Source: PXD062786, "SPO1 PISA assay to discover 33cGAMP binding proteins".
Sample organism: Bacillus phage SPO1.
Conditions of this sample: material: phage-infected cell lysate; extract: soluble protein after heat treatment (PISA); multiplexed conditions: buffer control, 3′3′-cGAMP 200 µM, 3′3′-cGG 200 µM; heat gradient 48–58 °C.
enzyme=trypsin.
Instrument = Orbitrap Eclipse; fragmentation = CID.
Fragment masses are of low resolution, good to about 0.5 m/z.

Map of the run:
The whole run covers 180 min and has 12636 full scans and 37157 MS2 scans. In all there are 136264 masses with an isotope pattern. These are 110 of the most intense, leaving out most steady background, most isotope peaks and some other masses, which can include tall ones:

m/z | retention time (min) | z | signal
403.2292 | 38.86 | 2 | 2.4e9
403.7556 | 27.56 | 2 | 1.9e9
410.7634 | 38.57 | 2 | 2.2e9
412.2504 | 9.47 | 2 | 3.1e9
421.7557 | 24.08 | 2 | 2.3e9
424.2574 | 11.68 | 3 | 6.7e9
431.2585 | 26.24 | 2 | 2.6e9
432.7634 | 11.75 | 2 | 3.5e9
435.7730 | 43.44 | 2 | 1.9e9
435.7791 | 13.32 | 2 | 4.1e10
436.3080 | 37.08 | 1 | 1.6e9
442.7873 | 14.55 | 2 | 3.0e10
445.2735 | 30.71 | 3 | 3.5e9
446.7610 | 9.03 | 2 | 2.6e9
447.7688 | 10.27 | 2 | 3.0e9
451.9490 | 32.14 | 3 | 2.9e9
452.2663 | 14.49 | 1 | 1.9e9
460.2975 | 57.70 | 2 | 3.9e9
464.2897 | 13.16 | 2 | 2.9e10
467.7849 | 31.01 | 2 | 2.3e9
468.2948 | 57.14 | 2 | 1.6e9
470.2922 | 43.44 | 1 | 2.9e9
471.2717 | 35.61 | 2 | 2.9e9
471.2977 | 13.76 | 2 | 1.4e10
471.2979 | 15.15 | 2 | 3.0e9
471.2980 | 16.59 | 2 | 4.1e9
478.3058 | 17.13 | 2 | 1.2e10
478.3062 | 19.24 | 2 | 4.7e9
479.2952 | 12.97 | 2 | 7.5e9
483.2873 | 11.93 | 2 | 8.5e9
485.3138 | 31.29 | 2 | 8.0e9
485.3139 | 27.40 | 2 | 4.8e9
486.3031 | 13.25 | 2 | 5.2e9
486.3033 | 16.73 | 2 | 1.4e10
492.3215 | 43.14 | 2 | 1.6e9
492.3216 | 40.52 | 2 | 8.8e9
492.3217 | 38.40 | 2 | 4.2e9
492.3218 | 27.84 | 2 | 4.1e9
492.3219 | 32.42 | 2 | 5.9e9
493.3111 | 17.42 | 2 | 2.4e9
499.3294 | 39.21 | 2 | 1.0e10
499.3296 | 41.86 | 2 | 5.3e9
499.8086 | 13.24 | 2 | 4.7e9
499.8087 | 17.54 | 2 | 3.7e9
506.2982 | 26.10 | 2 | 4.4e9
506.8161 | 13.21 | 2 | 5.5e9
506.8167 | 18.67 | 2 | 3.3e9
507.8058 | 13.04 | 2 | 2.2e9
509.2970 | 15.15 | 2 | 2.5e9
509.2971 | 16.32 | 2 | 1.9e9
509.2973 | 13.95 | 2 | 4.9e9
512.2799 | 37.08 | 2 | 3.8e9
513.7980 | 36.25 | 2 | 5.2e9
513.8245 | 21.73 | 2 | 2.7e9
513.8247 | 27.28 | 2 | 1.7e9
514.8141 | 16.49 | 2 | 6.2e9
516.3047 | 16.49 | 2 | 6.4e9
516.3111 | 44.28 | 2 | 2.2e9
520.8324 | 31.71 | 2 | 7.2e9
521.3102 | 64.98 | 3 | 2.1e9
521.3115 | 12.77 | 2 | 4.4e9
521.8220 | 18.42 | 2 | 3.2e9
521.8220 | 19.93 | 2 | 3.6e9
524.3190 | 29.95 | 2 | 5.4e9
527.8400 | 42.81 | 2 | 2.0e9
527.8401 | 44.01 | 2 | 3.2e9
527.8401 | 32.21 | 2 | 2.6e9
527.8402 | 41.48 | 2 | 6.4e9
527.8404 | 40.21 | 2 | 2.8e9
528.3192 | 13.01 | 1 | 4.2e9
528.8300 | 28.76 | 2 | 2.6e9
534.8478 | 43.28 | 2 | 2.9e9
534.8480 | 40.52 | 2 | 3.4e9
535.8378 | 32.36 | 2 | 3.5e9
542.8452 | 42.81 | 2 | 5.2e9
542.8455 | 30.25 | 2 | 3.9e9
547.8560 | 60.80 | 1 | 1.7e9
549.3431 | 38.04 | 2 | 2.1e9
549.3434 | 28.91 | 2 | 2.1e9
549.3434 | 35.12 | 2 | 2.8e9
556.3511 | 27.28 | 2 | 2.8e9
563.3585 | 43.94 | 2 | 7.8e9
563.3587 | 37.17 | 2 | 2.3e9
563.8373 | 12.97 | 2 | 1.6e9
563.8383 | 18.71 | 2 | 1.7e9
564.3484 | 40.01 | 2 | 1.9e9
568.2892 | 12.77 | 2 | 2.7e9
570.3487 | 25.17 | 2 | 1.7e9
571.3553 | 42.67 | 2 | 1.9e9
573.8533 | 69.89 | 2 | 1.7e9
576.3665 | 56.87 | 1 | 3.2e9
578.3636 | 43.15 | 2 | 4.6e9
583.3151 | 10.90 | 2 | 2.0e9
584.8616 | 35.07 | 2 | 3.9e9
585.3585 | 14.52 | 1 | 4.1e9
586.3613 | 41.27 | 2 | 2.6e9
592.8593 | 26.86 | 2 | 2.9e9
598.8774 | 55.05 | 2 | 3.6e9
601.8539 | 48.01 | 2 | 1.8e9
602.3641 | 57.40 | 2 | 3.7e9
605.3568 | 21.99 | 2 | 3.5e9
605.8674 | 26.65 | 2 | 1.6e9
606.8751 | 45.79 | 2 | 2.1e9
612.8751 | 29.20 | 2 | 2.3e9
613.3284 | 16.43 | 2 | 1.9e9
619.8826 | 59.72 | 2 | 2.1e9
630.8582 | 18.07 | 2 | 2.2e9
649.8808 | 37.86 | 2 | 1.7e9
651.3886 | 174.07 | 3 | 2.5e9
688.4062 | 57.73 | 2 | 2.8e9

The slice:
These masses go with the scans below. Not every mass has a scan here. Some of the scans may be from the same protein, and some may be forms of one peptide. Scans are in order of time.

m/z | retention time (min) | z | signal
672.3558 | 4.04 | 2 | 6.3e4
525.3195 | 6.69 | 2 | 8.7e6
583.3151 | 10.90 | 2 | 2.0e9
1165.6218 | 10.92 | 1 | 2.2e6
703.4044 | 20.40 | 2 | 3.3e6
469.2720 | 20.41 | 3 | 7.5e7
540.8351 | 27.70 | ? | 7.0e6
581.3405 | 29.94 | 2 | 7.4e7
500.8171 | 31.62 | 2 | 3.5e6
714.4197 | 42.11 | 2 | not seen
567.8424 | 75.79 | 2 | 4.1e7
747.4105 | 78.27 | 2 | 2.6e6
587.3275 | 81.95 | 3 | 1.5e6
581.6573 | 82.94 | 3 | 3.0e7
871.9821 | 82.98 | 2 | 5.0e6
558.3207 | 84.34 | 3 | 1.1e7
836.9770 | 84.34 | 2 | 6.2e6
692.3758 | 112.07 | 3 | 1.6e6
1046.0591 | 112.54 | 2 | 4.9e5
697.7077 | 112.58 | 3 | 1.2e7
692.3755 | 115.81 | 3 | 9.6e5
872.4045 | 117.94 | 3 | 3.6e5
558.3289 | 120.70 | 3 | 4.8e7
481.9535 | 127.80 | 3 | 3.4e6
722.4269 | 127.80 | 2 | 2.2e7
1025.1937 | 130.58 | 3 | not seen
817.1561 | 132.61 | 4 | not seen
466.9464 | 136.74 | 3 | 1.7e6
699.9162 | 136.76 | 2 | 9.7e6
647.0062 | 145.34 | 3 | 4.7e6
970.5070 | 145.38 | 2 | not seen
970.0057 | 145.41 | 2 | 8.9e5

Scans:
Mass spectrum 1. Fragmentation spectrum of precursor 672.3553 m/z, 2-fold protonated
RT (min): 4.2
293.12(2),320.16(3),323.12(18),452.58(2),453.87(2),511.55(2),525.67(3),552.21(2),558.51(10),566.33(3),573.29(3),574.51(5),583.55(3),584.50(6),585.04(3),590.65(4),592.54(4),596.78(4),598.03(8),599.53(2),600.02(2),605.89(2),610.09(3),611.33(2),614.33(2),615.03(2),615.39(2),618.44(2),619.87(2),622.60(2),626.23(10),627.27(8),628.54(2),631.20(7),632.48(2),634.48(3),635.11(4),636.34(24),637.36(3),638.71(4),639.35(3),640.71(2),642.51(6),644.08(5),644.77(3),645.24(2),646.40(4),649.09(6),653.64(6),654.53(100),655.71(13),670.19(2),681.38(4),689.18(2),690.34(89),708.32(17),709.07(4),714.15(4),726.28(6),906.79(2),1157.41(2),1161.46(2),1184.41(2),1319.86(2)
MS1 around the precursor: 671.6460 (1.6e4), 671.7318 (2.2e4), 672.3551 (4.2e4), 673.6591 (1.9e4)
Sequences that fit: no confident match

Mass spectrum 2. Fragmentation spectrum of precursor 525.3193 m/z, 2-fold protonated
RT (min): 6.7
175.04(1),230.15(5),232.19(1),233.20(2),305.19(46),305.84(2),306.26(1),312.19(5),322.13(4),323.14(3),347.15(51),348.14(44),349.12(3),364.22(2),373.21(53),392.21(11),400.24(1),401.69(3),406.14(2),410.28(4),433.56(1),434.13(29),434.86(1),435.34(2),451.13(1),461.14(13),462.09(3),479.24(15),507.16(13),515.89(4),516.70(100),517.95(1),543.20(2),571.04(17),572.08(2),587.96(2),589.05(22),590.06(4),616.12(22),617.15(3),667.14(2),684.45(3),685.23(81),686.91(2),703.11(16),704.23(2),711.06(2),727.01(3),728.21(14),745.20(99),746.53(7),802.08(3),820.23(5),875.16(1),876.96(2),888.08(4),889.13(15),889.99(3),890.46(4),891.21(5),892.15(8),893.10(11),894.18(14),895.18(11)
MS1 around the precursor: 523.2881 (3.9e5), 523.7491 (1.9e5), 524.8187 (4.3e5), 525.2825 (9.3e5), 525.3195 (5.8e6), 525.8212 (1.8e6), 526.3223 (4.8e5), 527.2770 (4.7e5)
Sequences that fit: no reliable match

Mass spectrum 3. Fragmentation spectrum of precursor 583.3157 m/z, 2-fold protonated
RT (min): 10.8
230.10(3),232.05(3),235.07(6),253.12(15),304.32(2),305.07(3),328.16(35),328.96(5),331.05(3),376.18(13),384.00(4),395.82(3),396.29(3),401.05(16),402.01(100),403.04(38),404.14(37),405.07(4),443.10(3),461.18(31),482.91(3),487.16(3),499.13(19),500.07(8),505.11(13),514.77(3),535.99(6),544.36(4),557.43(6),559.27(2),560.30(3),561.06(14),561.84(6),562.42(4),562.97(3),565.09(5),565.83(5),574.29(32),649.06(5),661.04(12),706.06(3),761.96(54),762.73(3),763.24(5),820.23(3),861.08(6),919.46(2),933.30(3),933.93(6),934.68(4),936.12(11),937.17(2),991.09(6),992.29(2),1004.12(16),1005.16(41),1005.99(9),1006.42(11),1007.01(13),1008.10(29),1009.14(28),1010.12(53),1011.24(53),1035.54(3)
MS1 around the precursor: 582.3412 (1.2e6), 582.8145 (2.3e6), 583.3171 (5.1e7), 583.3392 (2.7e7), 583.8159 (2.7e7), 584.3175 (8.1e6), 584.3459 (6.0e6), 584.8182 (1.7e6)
Sequences that fit:
1. [TMTpro]-VTGSGNNGR - 0.90
Assignments:
232.05 → y2
661.04 → y7
331.05 → y7++
761.96 → y8
505.11 → b2
649.06 → b4
706.06 → b5
820.23 → b6
328.16 → y3-H2O
443.10 → y4-NH3
499.13 → y5-H2O
487.16 → b2-H2O
376.18 → a1
574.29 → prec-H2O++

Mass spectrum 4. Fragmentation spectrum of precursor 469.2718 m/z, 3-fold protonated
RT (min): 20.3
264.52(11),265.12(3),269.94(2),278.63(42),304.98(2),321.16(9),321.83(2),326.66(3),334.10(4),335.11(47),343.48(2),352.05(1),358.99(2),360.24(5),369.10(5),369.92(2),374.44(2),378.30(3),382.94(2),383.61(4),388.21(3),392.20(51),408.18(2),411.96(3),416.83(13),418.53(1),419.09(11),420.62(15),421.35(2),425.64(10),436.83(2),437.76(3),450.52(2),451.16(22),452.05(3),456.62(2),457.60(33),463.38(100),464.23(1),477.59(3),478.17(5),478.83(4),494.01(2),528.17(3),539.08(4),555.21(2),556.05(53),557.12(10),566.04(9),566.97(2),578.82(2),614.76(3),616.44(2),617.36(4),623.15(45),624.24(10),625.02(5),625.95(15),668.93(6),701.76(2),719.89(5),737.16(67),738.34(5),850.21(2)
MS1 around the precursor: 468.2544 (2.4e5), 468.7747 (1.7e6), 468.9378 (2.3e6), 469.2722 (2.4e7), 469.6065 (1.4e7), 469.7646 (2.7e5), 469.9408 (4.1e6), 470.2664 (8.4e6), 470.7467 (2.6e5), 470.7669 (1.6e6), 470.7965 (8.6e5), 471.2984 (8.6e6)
Sequences that fit:
1. [TMTpro]-NHLNGDK[TMTpro] - 0.99
Assignments:
451.16 → y1
566.04 → y2
623.15 → y3
737.16 → y4
369.10 → y4++
425.64 → y5++
419.09 → b1
556.05 → b2
278.63 → b2++
335.11 → b3++
392.20 → b4++
420.62 → b5++
478.17 → b6++
539.08 → b2-NH3
528.17 → a2
416.83 → y5-H2O++ or y5-NH3++
463.38 → prec-H2O+++
452.05 → y1 13C
557.12 → b2 13C
566.97 → y2 13C
624.24 → y3 13C
738.34 → y4 13C

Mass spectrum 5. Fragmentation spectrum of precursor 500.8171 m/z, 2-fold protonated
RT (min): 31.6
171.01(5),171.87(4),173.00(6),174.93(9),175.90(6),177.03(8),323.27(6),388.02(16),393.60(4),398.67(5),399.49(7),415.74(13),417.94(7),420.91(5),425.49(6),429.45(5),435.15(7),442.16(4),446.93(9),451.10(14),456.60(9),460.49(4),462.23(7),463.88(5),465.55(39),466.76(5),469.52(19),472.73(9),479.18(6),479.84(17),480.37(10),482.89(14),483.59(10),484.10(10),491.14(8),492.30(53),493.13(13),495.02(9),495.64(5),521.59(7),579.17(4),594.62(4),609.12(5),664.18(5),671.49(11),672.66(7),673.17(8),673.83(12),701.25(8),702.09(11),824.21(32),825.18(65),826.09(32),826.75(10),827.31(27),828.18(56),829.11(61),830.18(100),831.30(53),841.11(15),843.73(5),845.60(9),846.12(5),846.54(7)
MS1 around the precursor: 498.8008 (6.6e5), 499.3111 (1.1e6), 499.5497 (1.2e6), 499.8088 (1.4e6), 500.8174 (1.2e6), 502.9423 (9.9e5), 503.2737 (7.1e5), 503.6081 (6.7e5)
Sequences that fit: unassigned

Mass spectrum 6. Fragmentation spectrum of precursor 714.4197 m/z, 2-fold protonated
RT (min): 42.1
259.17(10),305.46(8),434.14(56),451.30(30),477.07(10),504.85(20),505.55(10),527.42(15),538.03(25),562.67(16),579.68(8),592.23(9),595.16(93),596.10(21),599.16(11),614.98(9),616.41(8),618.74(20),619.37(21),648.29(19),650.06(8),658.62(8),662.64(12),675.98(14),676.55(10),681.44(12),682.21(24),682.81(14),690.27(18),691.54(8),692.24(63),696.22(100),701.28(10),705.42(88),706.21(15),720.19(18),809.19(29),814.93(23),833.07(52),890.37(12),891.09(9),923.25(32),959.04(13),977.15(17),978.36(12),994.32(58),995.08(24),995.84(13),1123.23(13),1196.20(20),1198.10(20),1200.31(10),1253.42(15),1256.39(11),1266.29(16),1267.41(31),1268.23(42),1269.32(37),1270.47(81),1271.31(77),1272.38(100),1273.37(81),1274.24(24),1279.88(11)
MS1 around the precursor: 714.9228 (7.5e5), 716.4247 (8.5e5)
Sequences that fit:
1. [TMTpro]-EANTIGSK[TMTpro] - 0.99
Assignments:
451.30 → y1
538.03 → y2
595.16 → y3
809.19 → y5
923.25 → y6
994.32 → y7
434.14 → b1
504.85 → b2
619.37 → b3
720.19 → b4
833.07 → b5
890.37 → b6
690.27 → y4-H2O
477.07 → a2
705.42 → prec-H2O++
596.10 → y3 13C

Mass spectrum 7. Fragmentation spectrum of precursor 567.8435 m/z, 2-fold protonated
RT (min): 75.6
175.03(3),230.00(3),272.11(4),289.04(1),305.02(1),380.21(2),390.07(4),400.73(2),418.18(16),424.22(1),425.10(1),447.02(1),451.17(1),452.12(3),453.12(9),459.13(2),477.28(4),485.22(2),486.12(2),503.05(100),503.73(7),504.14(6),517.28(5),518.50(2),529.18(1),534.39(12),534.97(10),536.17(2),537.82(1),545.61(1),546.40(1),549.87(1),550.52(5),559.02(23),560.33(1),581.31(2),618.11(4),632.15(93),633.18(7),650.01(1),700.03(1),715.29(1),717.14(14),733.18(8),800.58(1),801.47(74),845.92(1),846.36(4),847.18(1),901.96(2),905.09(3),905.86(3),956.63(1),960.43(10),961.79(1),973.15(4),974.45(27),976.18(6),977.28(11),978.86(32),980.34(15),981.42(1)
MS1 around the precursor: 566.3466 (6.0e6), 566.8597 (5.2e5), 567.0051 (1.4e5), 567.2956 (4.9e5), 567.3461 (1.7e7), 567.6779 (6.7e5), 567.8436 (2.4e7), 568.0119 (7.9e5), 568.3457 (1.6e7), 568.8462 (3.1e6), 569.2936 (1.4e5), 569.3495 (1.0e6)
Sequences that fit:
1. [TMTpro]-IVDTLNR - 0.99
Assignments:
175.03 → y1
503.05 → y4
618.11 → y5
717.14 → y6
418.18 → b1
517.28 → b2
632.15 → b3
733.18 → b4
846.36 → b5
960.43 → b6
485.22 → y4-H2O
390.07 → a1
559.02 → prec-H2O++
633.18 → b3 13C
847.18 → b5 13C

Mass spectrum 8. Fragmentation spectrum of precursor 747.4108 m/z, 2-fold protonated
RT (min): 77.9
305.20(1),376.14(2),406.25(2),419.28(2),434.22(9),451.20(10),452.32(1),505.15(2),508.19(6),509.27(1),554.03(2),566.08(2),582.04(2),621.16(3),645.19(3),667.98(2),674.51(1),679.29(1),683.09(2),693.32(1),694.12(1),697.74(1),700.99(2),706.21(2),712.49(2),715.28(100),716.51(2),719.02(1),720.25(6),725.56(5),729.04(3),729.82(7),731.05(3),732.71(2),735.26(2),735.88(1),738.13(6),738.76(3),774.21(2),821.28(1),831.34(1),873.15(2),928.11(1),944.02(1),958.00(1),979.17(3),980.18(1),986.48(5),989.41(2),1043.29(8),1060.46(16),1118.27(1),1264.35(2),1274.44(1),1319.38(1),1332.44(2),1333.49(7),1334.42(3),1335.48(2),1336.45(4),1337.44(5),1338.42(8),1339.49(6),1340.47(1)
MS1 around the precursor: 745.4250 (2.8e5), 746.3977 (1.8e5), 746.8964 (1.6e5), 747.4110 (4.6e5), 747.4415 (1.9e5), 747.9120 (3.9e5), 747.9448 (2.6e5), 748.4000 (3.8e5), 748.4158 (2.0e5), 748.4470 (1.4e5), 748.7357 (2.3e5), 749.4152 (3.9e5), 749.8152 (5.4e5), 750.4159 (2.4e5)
Sequences that fit:
1. [TMTpro]-AEYM[Oxidation]LDK[TMTpro] - 0.90
Assignments:
451.20 → y1
376.14 → b1
434.22 → y1-NH3
452.32 → y1 13C

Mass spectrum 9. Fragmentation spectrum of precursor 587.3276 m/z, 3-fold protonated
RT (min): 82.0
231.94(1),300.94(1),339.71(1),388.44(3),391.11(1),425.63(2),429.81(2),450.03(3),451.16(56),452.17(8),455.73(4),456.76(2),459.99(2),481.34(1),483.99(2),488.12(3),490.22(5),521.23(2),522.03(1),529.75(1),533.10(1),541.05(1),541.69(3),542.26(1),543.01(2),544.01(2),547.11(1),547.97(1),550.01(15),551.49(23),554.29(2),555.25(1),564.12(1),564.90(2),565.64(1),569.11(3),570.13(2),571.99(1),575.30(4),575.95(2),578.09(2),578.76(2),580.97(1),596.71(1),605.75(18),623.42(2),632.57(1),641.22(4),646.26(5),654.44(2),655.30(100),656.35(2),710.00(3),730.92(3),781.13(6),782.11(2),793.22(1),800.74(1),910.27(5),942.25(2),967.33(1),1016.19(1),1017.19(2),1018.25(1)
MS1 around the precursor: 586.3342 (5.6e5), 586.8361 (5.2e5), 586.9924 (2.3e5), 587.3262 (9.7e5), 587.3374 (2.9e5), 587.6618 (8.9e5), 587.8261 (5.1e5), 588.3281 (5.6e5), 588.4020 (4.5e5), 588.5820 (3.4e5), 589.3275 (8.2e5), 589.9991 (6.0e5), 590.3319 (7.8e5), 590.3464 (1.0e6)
Sequences that fit:
1. [TMTpro]-EIYAEGDQVK[TMTpro] - 0.99
Assignments:
451.16 → y1
550.01 → y2
490.22 → y6++
710.00 → b3
781.13 → b4
910.27 → b5
455.73 → b5++
483.99 → b6++
541.69 → b7++
605.75 → b8++
655.30 → b9++
646.26 → b9-H2O++
452.17 → y1 13C
782.11 → b4 13C

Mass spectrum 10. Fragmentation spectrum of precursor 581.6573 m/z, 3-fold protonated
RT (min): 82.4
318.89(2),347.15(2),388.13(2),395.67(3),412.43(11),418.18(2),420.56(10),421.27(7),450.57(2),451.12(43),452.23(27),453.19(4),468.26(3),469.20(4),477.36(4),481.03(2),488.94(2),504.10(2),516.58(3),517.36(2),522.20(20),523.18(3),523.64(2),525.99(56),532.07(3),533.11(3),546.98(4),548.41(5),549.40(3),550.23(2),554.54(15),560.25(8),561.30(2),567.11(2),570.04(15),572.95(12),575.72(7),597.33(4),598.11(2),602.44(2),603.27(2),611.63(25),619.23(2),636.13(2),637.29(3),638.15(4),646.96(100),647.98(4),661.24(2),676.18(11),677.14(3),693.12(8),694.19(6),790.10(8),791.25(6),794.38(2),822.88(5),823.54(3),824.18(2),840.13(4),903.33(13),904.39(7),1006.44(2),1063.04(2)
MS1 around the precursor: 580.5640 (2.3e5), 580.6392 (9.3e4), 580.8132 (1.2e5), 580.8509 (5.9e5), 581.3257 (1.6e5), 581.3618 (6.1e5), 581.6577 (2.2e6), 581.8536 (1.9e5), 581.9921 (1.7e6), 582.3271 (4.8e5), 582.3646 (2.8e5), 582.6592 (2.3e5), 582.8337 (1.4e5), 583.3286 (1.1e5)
Sequences that fit:
1. [TMTpro]-LDQEIM[Oxidation]GNAK[TMTpro] - 0.99
Assignments:
451.12 → y1
522.20 → y2
693.12 → y4
420.56 → y5++
418.18 → b1
661.24 → b3
903.33 → b5
525.99 → b6++
554.54 → b7++
611.63 → b8++
646.96 → b9++
676.18 → y4-NH3
523.18 → y2 13C
677.14 → y4-NH3 13C
904.39 → b5 13C

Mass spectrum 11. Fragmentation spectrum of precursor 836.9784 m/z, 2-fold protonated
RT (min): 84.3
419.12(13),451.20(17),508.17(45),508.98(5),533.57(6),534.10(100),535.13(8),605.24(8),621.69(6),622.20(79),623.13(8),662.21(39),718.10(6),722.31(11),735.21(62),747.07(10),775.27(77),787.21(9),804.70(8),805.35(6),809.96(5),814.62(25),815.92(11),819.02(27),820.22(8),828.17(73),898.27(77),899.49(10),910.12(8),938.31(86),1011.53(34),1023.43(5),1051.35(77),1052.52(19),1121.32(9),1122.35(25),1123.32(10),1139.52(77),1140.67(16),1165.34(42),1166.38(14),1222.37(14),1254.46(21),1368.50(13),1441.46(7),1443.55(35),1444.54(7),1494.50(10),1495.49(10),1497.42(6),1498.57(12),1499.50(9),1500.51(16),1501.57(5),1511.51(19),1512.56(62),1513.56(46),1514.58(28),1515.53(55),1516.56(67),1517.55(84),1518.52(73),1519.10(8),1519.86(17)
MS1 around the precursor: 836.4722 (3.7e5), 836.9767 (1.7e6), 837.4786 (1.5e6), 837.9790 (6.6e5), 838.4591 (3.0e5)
Sequences that fit:
1. [TMTpro]-NDQLYINGK[TMTpro] - 0.99
Assignments:
451.20 → y1
508.17 → y2
622.20 → y3
735.21 → y4
898.27 → y5
1011.53 → y6
1139.52 → y7
1254.46 → y8
419.12 → b1
534.10 → b2
662.21 → b3
775.27 → b4
938.31 → b5
1051.35 → b6
1165.34 → b7
1222.37 → b8
605.24 → y3-NH3
1023.43 → a6
828.17 → prec-H2O++
508.98 → y2 13C
535.13 → b2 13C
623.13 → y3 13C
1052.52 → b6 13C
1140.67 → y7 13C
1166.38 → b7 13C

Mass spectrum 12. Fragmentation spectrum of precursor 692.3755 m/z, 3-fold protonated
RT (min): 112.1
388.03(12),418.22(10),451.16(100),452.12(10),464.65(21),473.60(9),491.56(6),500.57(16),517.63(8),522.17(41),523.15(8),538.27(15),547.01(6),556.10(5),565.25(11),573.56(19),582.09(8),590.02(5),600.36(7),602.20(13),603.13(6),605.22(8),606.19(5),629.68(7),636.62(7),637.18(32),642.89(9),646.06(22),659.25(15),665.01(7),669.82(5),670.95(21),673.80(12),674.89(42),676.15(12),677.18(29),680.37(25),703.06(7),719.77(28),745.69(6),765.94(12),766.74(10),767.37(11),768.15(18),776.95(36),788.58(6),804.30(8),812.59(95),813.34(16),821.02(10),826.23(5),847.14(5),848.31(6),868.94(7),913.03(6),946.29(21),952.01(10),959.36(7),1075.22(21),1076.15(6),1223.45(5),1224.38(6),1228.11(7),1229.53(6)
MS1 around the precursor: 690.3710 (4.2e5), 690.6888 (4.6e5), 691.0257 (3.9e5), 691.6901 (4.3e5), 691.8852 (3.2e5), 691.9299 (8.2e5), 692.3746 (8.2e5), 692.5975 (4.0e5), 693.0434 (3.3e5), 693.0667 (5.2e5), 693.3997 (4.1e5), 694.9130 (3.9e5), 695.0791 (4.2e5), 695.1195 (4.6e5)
Sequences that fit:
1. [TMTpro]-IAITGSVESM[Oxidation]EDAK[TMTpro] - 0.99
Assignments:
451.16 → y1
522.17 → y2
637.18 → y3
500.57 → y6++
565.25 → y7++
418.22 → b1
602.20 → b3
946.29 → b7
473.60 → b7++
538.27 → b8++
582.09 → b9++
719.77 → b11++
776.95 → b12++
812.59 → b13++
556.10 → y7-H2O++
464.65 → b7-H2O++
768.15 → b12-H2O++
452.12 → y1 13C
523.15 → y2 13C
603.13 → b3 13C

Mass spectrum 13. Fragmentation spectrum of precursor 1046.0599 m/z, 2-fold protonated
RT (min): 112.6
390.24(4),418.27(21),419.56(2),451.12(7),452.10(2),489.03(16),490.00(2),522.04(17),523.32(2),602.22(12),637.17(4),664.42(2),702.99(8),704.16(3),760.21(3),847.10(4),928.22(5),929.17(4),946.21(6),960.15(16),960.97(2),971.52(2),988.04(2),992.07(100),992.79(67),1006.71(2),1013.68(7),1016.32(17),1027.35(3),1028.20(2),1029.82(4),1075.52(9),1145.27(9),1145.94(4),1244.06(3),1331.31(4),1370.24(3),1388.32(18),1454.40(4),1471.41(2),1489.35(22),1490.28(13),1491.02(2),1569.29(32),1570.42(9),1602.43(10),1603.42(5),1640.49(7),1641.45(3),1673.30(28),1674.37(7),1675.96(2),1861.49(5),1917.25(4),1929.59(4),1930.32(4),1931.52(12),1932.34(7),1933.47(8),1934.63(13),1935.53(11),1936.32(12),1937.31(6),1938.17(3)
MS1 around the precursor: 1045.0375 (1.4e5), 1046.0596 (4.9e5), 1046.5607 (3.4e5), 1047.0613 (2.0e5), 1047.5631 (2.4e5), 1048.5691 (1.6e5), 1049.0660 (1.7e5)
Relative to scan 12, this peptide measures about 16.00 Da heavier. The peaks in common include scan 12's b1, b3, b7, y1, y2 and y3.
Sequences that fit:
1. [TMTpro]-IAITGSVESM[Dioxidation]EDAK[TMTpro] - 0.90
Assignments:
451.12 → y1
522.04 → y2
637.17 → y3
1016.32 → y6
1145.27 → y7
1331.31 → y9
1388.32 → y10
1489.35 → y11
1602.43 → y12
418.27 → b1
489.03 → b2
602.22 → b3
760.21 → b5
847.10 → b6
946.21 → b7
1075.52 → b8
1454.40 → b11
1569.29 → b12
1640.49 → b13
1370.24 → y10-H2O
1471.41 → y11-H2O
928.22 → b7-H2O
452.10 → y1 13C
490.00 → b2 13C
1490.28 → y11 13C
1570.42 → b12 13C
1603.42 → y12 13C
1641.45 → b13 13C

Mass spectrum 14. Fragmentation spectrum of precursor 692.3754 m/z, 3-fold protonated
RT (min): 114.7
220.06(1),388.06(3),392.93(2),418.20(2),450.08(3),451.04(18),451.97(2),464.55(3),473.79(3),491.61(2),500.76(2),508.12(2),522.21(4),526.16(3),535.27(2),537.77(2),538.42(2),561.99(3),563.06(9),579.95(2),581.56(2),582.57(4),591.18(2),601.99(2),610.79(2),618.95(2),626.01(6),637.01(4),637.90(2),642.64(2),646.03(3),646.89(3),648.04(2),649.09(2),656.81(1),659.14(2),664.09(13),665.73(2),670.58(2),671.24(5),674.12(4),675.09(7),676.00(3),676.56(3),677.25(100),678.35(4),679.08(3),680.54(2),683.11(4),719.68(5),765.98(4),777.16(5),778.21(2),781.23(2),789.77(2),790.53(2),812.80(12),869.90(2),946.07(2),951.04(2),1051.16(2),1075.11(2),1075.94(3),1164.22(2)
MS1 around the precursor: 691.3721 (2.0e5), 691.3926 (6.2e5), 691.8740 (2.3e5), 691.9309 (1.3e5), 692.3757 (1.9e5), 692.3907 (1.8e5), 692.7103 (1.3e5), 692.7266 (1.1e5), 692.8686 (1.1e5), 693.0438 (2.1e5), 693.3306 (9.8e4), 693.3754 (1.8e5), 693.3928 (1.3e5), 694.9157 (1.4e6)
The same precursor as scan 12, but 3 min later. Shared peaks include scan 12's b1, b7++, b11++, b12++, b13++, y1, y2 and y3.
Sequences that fit:
1. [TMTpro]-IAITGSVESM[Oxidation]EDAK[TMTpro] - 0.90
Assignments:
451.04 → y1
522.21 → y2
637.01 → y3
418.20 → b1
473.79 → b7++
581.56 → b9++
719.68 → b11++
777.16 → b12++
812.80 → b13++
451.97 → y1 13C

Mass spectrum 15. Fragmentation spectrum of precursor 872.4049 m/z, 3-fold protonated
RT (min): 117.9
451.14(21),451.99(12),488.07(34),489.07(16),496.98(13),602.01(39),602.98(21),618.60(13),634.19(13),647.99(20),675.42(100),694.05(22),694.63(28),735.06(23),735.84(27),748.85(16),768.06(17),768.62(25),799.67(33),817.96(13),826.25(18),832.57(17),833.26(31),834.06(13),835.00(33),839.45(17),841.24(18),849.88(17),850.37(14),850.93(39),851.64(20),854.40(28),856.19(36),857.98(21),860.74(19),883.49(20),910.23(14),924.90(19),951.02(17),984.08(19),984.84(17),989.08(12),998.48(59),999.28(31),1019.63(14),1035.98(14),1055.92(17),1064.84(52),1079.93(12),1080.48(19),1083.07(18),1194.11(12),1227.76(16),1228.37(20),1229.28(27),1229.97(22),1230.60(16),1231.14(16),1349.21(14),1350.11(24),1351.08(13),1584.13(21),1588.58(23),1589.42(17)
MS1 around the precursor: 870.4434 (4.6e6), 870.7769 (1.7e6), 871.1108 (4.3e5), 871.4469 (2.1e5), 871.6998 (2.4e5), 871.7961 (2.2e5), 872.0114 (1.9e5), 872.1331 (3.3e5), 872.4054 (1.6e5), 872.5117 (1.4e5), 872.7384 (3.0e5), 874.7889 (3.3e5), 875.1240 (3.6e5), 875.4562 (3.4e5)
Sequences that fit:
1. [TMTpro]-GLGEM[Oxidation]NADQLWETTM[Oxidation]NPESR - 0.90
Assignments:
488.07 → y4
602.01 → y5
850.37 → y7
634.19 → y10++
675.42 → b10++
768.62 → b11++
883.49 → b13++
1064.84 → b16++
924.90 → b14-H2O++
998.48 → b15-H2O++
833.26 → b12++ or y7-NH3
1080.48 → y9 or a8

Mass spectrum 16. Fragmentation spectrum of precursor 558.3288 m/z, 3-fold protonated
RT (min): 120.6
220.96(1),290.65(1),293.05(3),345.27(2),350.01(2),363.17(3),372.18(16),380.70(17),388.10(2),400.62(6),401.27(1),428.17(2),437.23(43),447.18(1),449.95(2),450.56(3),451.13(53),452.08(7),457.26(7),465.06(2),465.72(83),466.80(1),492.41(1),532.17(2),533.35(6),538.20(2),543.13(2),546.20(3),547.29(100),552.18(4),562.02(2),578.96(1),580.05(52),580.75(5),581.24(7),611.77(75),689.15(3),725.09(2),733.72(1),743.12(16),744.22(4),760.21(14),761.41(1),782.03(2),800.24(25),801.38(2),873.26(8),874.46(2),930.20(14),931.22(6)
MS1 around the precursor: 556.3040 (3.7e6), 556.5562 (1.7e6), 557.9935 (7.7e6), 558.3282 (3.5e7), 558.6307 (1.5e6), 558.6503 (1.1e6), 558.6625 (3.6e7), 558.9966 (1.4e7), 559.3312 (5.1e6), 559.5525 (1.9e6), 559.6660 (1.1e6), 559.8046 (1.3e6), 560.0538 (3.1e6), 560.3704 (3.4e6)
Sequences that fit:
1. [TMTpro]-AAIEALGYEK[TMTpro] - 0.99
Assignments:
451.13 → y1
580.05 → y2
743.12 → y3
800.24 → y4
400.62 → y4++
689.15 → b4
760.21 → b5
380.70 → b5++
873.26 → b6
437.23 → b6++
930.20 → b7
465.72 → b7++
547.29 → b8++
611.77 → b9++
725.09 → y3-H2O
552.18 → prec-H2O+++
452.08 → y1 13C
744.22 → y3 13C
801.38 → y4 13C
874.46 → b6 13C
931.22 → b7 13C

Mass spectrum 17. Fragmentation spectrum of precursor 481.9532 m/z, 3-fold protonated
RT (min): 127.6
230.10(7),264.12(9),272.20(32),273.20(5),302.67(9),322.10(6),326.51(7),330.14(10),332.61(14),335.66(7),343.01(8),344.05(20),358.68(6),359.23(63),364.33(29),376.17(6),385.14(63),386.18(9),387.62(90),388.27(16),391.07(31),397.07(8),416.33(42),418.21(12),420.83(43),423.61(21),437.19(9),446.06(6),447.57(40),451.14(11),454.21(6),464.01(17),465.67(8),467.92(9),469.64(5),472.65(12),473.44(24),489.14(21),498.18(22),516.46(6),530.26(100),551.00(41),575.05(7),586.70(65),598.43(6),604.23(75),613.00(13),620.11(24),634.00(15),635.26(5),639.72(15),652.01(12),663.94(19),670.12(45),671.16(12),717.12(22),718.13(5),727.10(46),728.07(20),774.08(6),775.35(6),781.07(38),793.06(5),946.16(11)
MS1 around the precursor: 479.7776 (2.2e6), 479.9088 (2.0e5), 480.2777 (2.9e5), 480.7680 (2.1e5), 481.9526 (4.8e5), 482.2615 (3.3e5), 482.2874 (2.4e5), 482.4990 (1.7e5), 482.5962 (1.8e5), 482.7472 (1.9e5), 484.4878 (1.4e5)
Sequences that fit:
1. [TMTpro]-AVEIGGDIIPR - 0.99
Assignments:
272.20 → y2
385.14 → y3
498.18 → y4
670.12 → y6
335.66 → y6++
727.10 → y7
364.33 → y7++
420.83 → y8++
376.17 → b1
604.23 → b3
717.12 → b4
387.62 → b5++
416.33 → b6++
530.26 → b8++
586.70 → b9++
635.26 → b10++
326.51 → y6-H2O++
386.18 → y3 13C
671.16 → y6 13C
718.13 → b4 13C
728.07 → y7 13C

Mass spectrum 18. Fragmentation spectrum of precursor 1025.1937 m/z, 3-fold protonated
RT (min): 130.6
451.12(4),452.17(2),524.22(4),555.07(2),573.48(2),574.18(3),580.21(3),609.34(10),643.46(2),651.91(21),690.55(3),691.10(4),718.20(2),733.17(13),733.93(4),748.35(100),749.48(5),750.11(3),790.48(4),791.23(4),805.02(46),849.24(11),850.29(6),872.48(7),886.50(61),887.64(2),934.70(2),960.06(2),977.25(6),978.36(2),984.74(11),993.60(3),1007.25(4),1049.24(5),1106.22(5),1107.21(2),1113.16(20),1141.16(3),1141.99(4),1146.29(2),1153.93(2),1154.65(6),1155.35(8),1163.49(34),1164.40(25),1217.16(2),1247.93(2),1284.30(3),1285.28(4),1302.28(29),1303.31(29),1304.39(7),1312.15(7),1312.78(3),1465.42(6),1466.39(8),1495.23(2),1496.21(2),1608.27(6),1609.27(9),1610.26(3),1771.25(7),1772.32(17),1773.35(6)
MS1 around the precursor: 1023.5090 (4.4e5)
Sequences that fit:
1. [TMTpro]-SHPYEEVAYDIYPVEQTPAEK[TMTpro] - 0.99
Assignments:
451.12 → y1
580.21 → y2
849.24 → y5
977.25 → y6
1302.28 → y9
651.91 → y9++
733.17 → y10++
524.22 → b6++
1146.29 → b7
609.34 → b8++
805.02 → b11++
886.50 → b12++
984.74 → b14++
1113.16 → b16++
1163.49 → b17++
1312.15 → b20++
748.35 → y4 or b10++
1303.31 → b20-H2O++ or b20-NH3++
850.29 → y5 13C
978.36 → y6 13C

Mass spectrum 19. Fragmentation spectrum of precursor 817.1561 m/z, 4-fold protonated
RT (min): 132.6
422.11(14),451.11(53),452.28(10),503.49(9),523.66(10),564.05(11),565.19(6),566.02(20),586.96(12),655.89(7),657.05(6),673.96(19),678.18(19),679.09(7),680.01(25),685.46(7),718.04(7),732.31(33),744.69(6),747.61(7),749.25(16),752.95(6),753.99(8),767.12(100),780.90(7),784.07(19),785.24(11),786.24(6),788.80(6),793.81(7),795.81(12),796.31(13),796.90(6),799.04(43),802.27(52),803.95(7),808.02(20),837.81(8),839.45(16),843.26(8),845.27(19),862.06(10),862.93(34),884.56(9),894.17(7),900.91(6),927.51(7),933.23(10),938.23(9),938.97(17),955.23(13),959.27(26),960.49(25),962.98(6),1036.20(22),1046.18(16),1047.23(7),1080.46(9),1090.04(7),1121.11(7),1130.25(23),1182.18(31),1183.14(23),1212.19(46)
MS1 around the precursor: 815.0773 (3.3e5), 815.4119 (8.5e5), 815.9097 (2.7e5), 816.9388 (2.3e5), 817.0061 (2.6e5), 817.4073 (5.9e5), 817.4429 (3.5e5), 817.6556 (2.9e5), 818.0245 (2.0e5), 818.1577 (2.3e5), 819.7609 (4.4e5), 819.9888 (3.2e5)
Sequences that fit:
1. [TMTpro]-DAGIAPEEIDYINAHGTSTYYNDK[TMTpro] - 0.99
Assignments:
451.11 → y1
566.02 → y2
680.01 → y3
843.26 → y4
422.11 → y4++
780.90 → y11++
837.81 → y12++
894.17 → y13++
1090.04 → y16++
732.31 → b5
796.31 → b12++
1036.20 → b17++
1130.25 → b19++
1212.19 → b20++
452.28 → y1 13C

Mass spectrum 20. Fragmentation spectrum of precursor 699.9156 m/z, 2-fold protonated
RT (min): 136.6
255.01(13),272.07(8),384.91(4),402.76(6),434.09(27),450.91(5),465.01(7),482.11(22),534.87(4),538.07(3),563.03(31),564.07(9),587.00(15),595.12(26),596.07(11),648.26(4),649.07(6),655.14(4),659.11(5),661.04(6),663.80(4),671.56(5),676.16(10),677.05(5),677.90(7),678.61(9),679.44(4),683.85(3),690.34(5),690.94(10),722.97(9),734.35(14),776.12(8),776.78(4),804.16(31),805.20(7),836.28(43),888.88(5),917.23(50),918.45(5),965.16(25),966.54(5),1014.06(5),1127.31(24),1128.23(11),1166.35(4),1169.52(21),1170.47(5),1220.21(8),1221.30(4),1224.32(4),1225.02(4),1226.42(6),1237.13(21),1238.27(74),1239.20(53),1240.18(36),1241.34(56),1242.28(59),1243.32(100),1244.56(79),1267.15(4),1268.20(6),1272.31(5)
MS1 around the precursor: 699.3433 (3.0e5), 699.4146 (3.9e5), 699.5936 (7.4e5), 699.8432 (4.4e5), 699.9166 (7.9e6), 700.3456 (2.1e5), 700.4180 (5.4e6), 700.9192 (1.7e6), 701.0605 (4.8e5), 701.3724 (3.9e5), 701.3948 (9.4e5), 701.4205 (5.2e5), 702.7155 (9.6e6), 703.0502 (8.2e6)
Sequences that fit:
1. [TMTpro]-EELQLPLPR - 0.99
Assignments:
272.07 → y2
384.91 → y3
482.11 → y4
595.12 → y5
836.28 → y7
965.16 → y8
434.09 → b1
563.03 → b2
676.16 → b3
804.16 → b4
917.23 → b5
1127.31 → b7
1224.32 → b8
465.01 → y4-NH3
659.11 → b3-NH3
648.26 → a3
690.94 → prec-H2O++
564.07 → b2 13C
596.07 → y5 13C
677.05 → b3 13C
805.20 → b4 13C
1128.23 → b7 13C

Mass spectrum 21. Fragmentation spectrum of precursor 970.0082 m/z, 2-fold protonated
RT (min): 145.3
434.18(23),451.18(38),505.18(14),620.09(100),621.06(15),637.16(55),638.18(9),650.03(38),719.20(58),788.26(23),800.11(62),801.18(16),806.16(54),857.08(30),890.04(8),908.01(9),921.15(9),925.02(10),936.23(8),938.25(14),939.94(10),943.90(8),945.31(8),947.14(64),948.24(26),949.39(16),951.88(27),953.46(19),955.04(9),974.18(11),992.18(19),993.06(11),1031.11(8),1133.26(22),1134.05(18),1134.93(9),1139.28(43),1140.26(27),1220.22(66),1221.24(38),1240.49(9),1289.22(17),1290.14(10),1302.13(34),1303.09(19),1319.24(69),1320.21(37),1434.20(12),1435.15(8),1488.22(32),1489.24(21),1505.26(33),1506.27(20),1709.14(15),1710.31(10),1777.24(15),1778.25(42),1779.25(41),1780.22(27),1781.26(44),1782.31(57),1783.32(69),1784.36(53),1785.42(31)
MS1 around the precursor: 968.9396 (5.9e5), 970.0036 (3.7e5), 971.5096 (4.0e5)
Sequences that fit:
1. [TMTpro]-EADVSWFYGEK[TMTpro] - 0.99
Assignments:
451.18 → y1
637.16 → y3
800.11 → y4
947.14 → y5
1133.26 → y6
1220.22 → y7
1319.24 → y8
434.18 → b1
505.18 → b2
620.09 → b3
719.20 → b4
806.16 → b5
992.18 → b6
1139.28 → b7
1488.22 → b10
788.26 → b5-H2O
974.18 → b6-H2O
621.06 → b3 13C
638.18 → y3 13C
801.18 → y4 13C
948.24 → y5 13C
993.06 → b6 13C
1140.26 → b7 13C
1221.24 → y7 13C
1320.21 → y8 13C
1489.24 → b10 13C

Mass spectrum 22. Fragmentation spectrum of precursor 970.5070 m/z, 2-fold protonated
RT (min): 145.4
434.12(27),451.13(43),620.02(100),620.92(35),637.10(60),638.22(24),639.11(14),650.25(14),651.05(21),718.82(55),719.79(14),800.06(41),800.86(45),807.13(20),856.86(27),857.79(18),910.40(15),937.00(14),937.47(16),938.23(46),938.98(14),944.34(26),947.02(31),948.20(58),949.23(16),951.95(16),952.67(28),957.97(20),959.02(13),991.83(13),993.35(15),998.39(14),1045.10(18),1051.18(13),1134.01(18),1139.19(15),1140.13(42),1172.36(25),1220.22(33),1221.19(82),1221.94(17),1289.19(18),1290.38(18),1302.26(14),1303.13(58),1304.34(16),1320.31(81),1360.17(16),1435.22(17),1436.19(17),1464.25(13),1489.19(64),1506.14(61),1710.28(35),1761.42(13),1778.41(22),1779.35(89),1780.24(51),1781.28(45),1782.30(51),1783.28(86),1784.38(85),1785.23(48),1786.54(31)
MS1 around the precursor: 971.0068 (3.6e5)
Sequences that fit:
1. [TMTpro]-EADVSWFYGEK[TMTpro] picked at isotope +1 - 0.99
Assignments:
451.13 → y1
637.10 → y3
800.06 → y4
947.02 → y5
1220.22 → y7
434.12 → b1
620.02 → b3
1139.19 → b7
1302.26 → b8
620.92 → b3 13C
638.22 → y3 13C

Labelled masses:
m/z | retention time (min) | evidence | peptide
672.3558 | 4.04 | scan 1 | no label
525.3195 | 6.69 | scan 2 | no label
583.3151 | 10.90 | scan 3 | [TMTpro]-VTGSGNNGR
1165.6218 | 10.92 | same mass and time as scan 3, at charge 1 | [TMTpro]-VTGSGNNGR
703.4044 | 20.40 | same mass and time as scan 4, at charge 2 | [TMTpro]-NHLNGDK[TMTpro]
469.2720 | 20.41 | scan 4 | [TMTpro]-NHLNGDK[TMTpro]
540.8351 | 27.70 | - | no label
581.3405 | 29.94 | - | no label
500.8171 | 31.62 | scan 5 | no label
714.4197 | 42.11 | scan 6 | [TMTpro]-EANTIGSK[TMTpro]
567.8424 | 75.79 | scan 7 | [TMTpro]-IVDTLNR
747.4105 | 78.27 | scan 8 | [TMTpro]-AEYM[Oxidation]LDK[TMTpro]
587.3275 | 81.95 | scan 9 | [TMTpro]-EIYAEGDQVK[TMTpro]
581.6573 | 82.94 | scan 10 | [TMTpro]-LDQEIM[Oxidation]GNAK[TMTpro]
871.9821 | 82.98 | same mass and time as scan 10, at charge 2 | [TMTpro]-LDQEIM[Oxidation]GNAK[TMTpro]
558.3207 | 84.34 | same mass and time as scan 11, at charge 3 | [TMTpro]-NDQLYINGK[TMTpro]
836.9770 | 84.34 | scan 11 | [TMTpro]-NDQLYINGK[TMTpro]
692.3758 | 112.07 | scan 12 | [TMTpro]-IAITGSVESM[Oxidation]EDAK[TMTpro]
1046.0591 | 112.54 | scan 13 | [TMTpro]-IAITGSVESM[Dioxidation]EDAK[TMTpro]
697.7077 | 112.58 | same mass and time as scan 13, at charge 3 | [TMTpro]-IAITGSVESM[Dioxidation]EDAK[TMTpro]
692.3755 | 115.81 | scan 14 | [TMTpro]-IAITGSVESM[Oxidation]EDAK[TMTpro]
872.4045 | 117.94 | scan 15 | [TMTpro]-GLGEM[Oxidation]NADQLWETTM[Oxidation]NPESR
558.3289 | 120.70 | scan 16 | [TMTpro]-AAIEALGYEK[TMTpro]
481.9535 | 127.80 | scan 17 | [TMTpro]-AVEIGGDIIPR
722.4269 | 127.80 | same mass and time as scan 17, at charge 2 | [TMTpro]-AVEIGGDIIPR
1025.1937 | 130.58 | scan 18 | [TMTpro]-SHPYEEVAYDIYPVEQTPAEK[TMTpro]
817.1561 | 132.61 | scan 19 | [TMTpro]-DAGIAPEEIDYINAHGTSTYYNDK[TMTpro]
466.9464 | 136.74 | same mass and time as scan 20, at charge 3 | [TMTpro]-EELQLPLPR
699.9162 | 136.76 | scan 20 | [TMTpro]-EELQLPLPR
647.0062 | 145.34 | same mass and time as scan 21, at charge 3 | [TMTpro]-EADVSWFYGEK[TMTpro]
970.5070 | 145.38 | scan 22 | [TMTpro]-EADVSWFYGEK[TMTpro] picked at isotope +1
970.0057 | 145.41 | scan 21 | [TMTpro]-EADVSWFYGEK[TMTpro]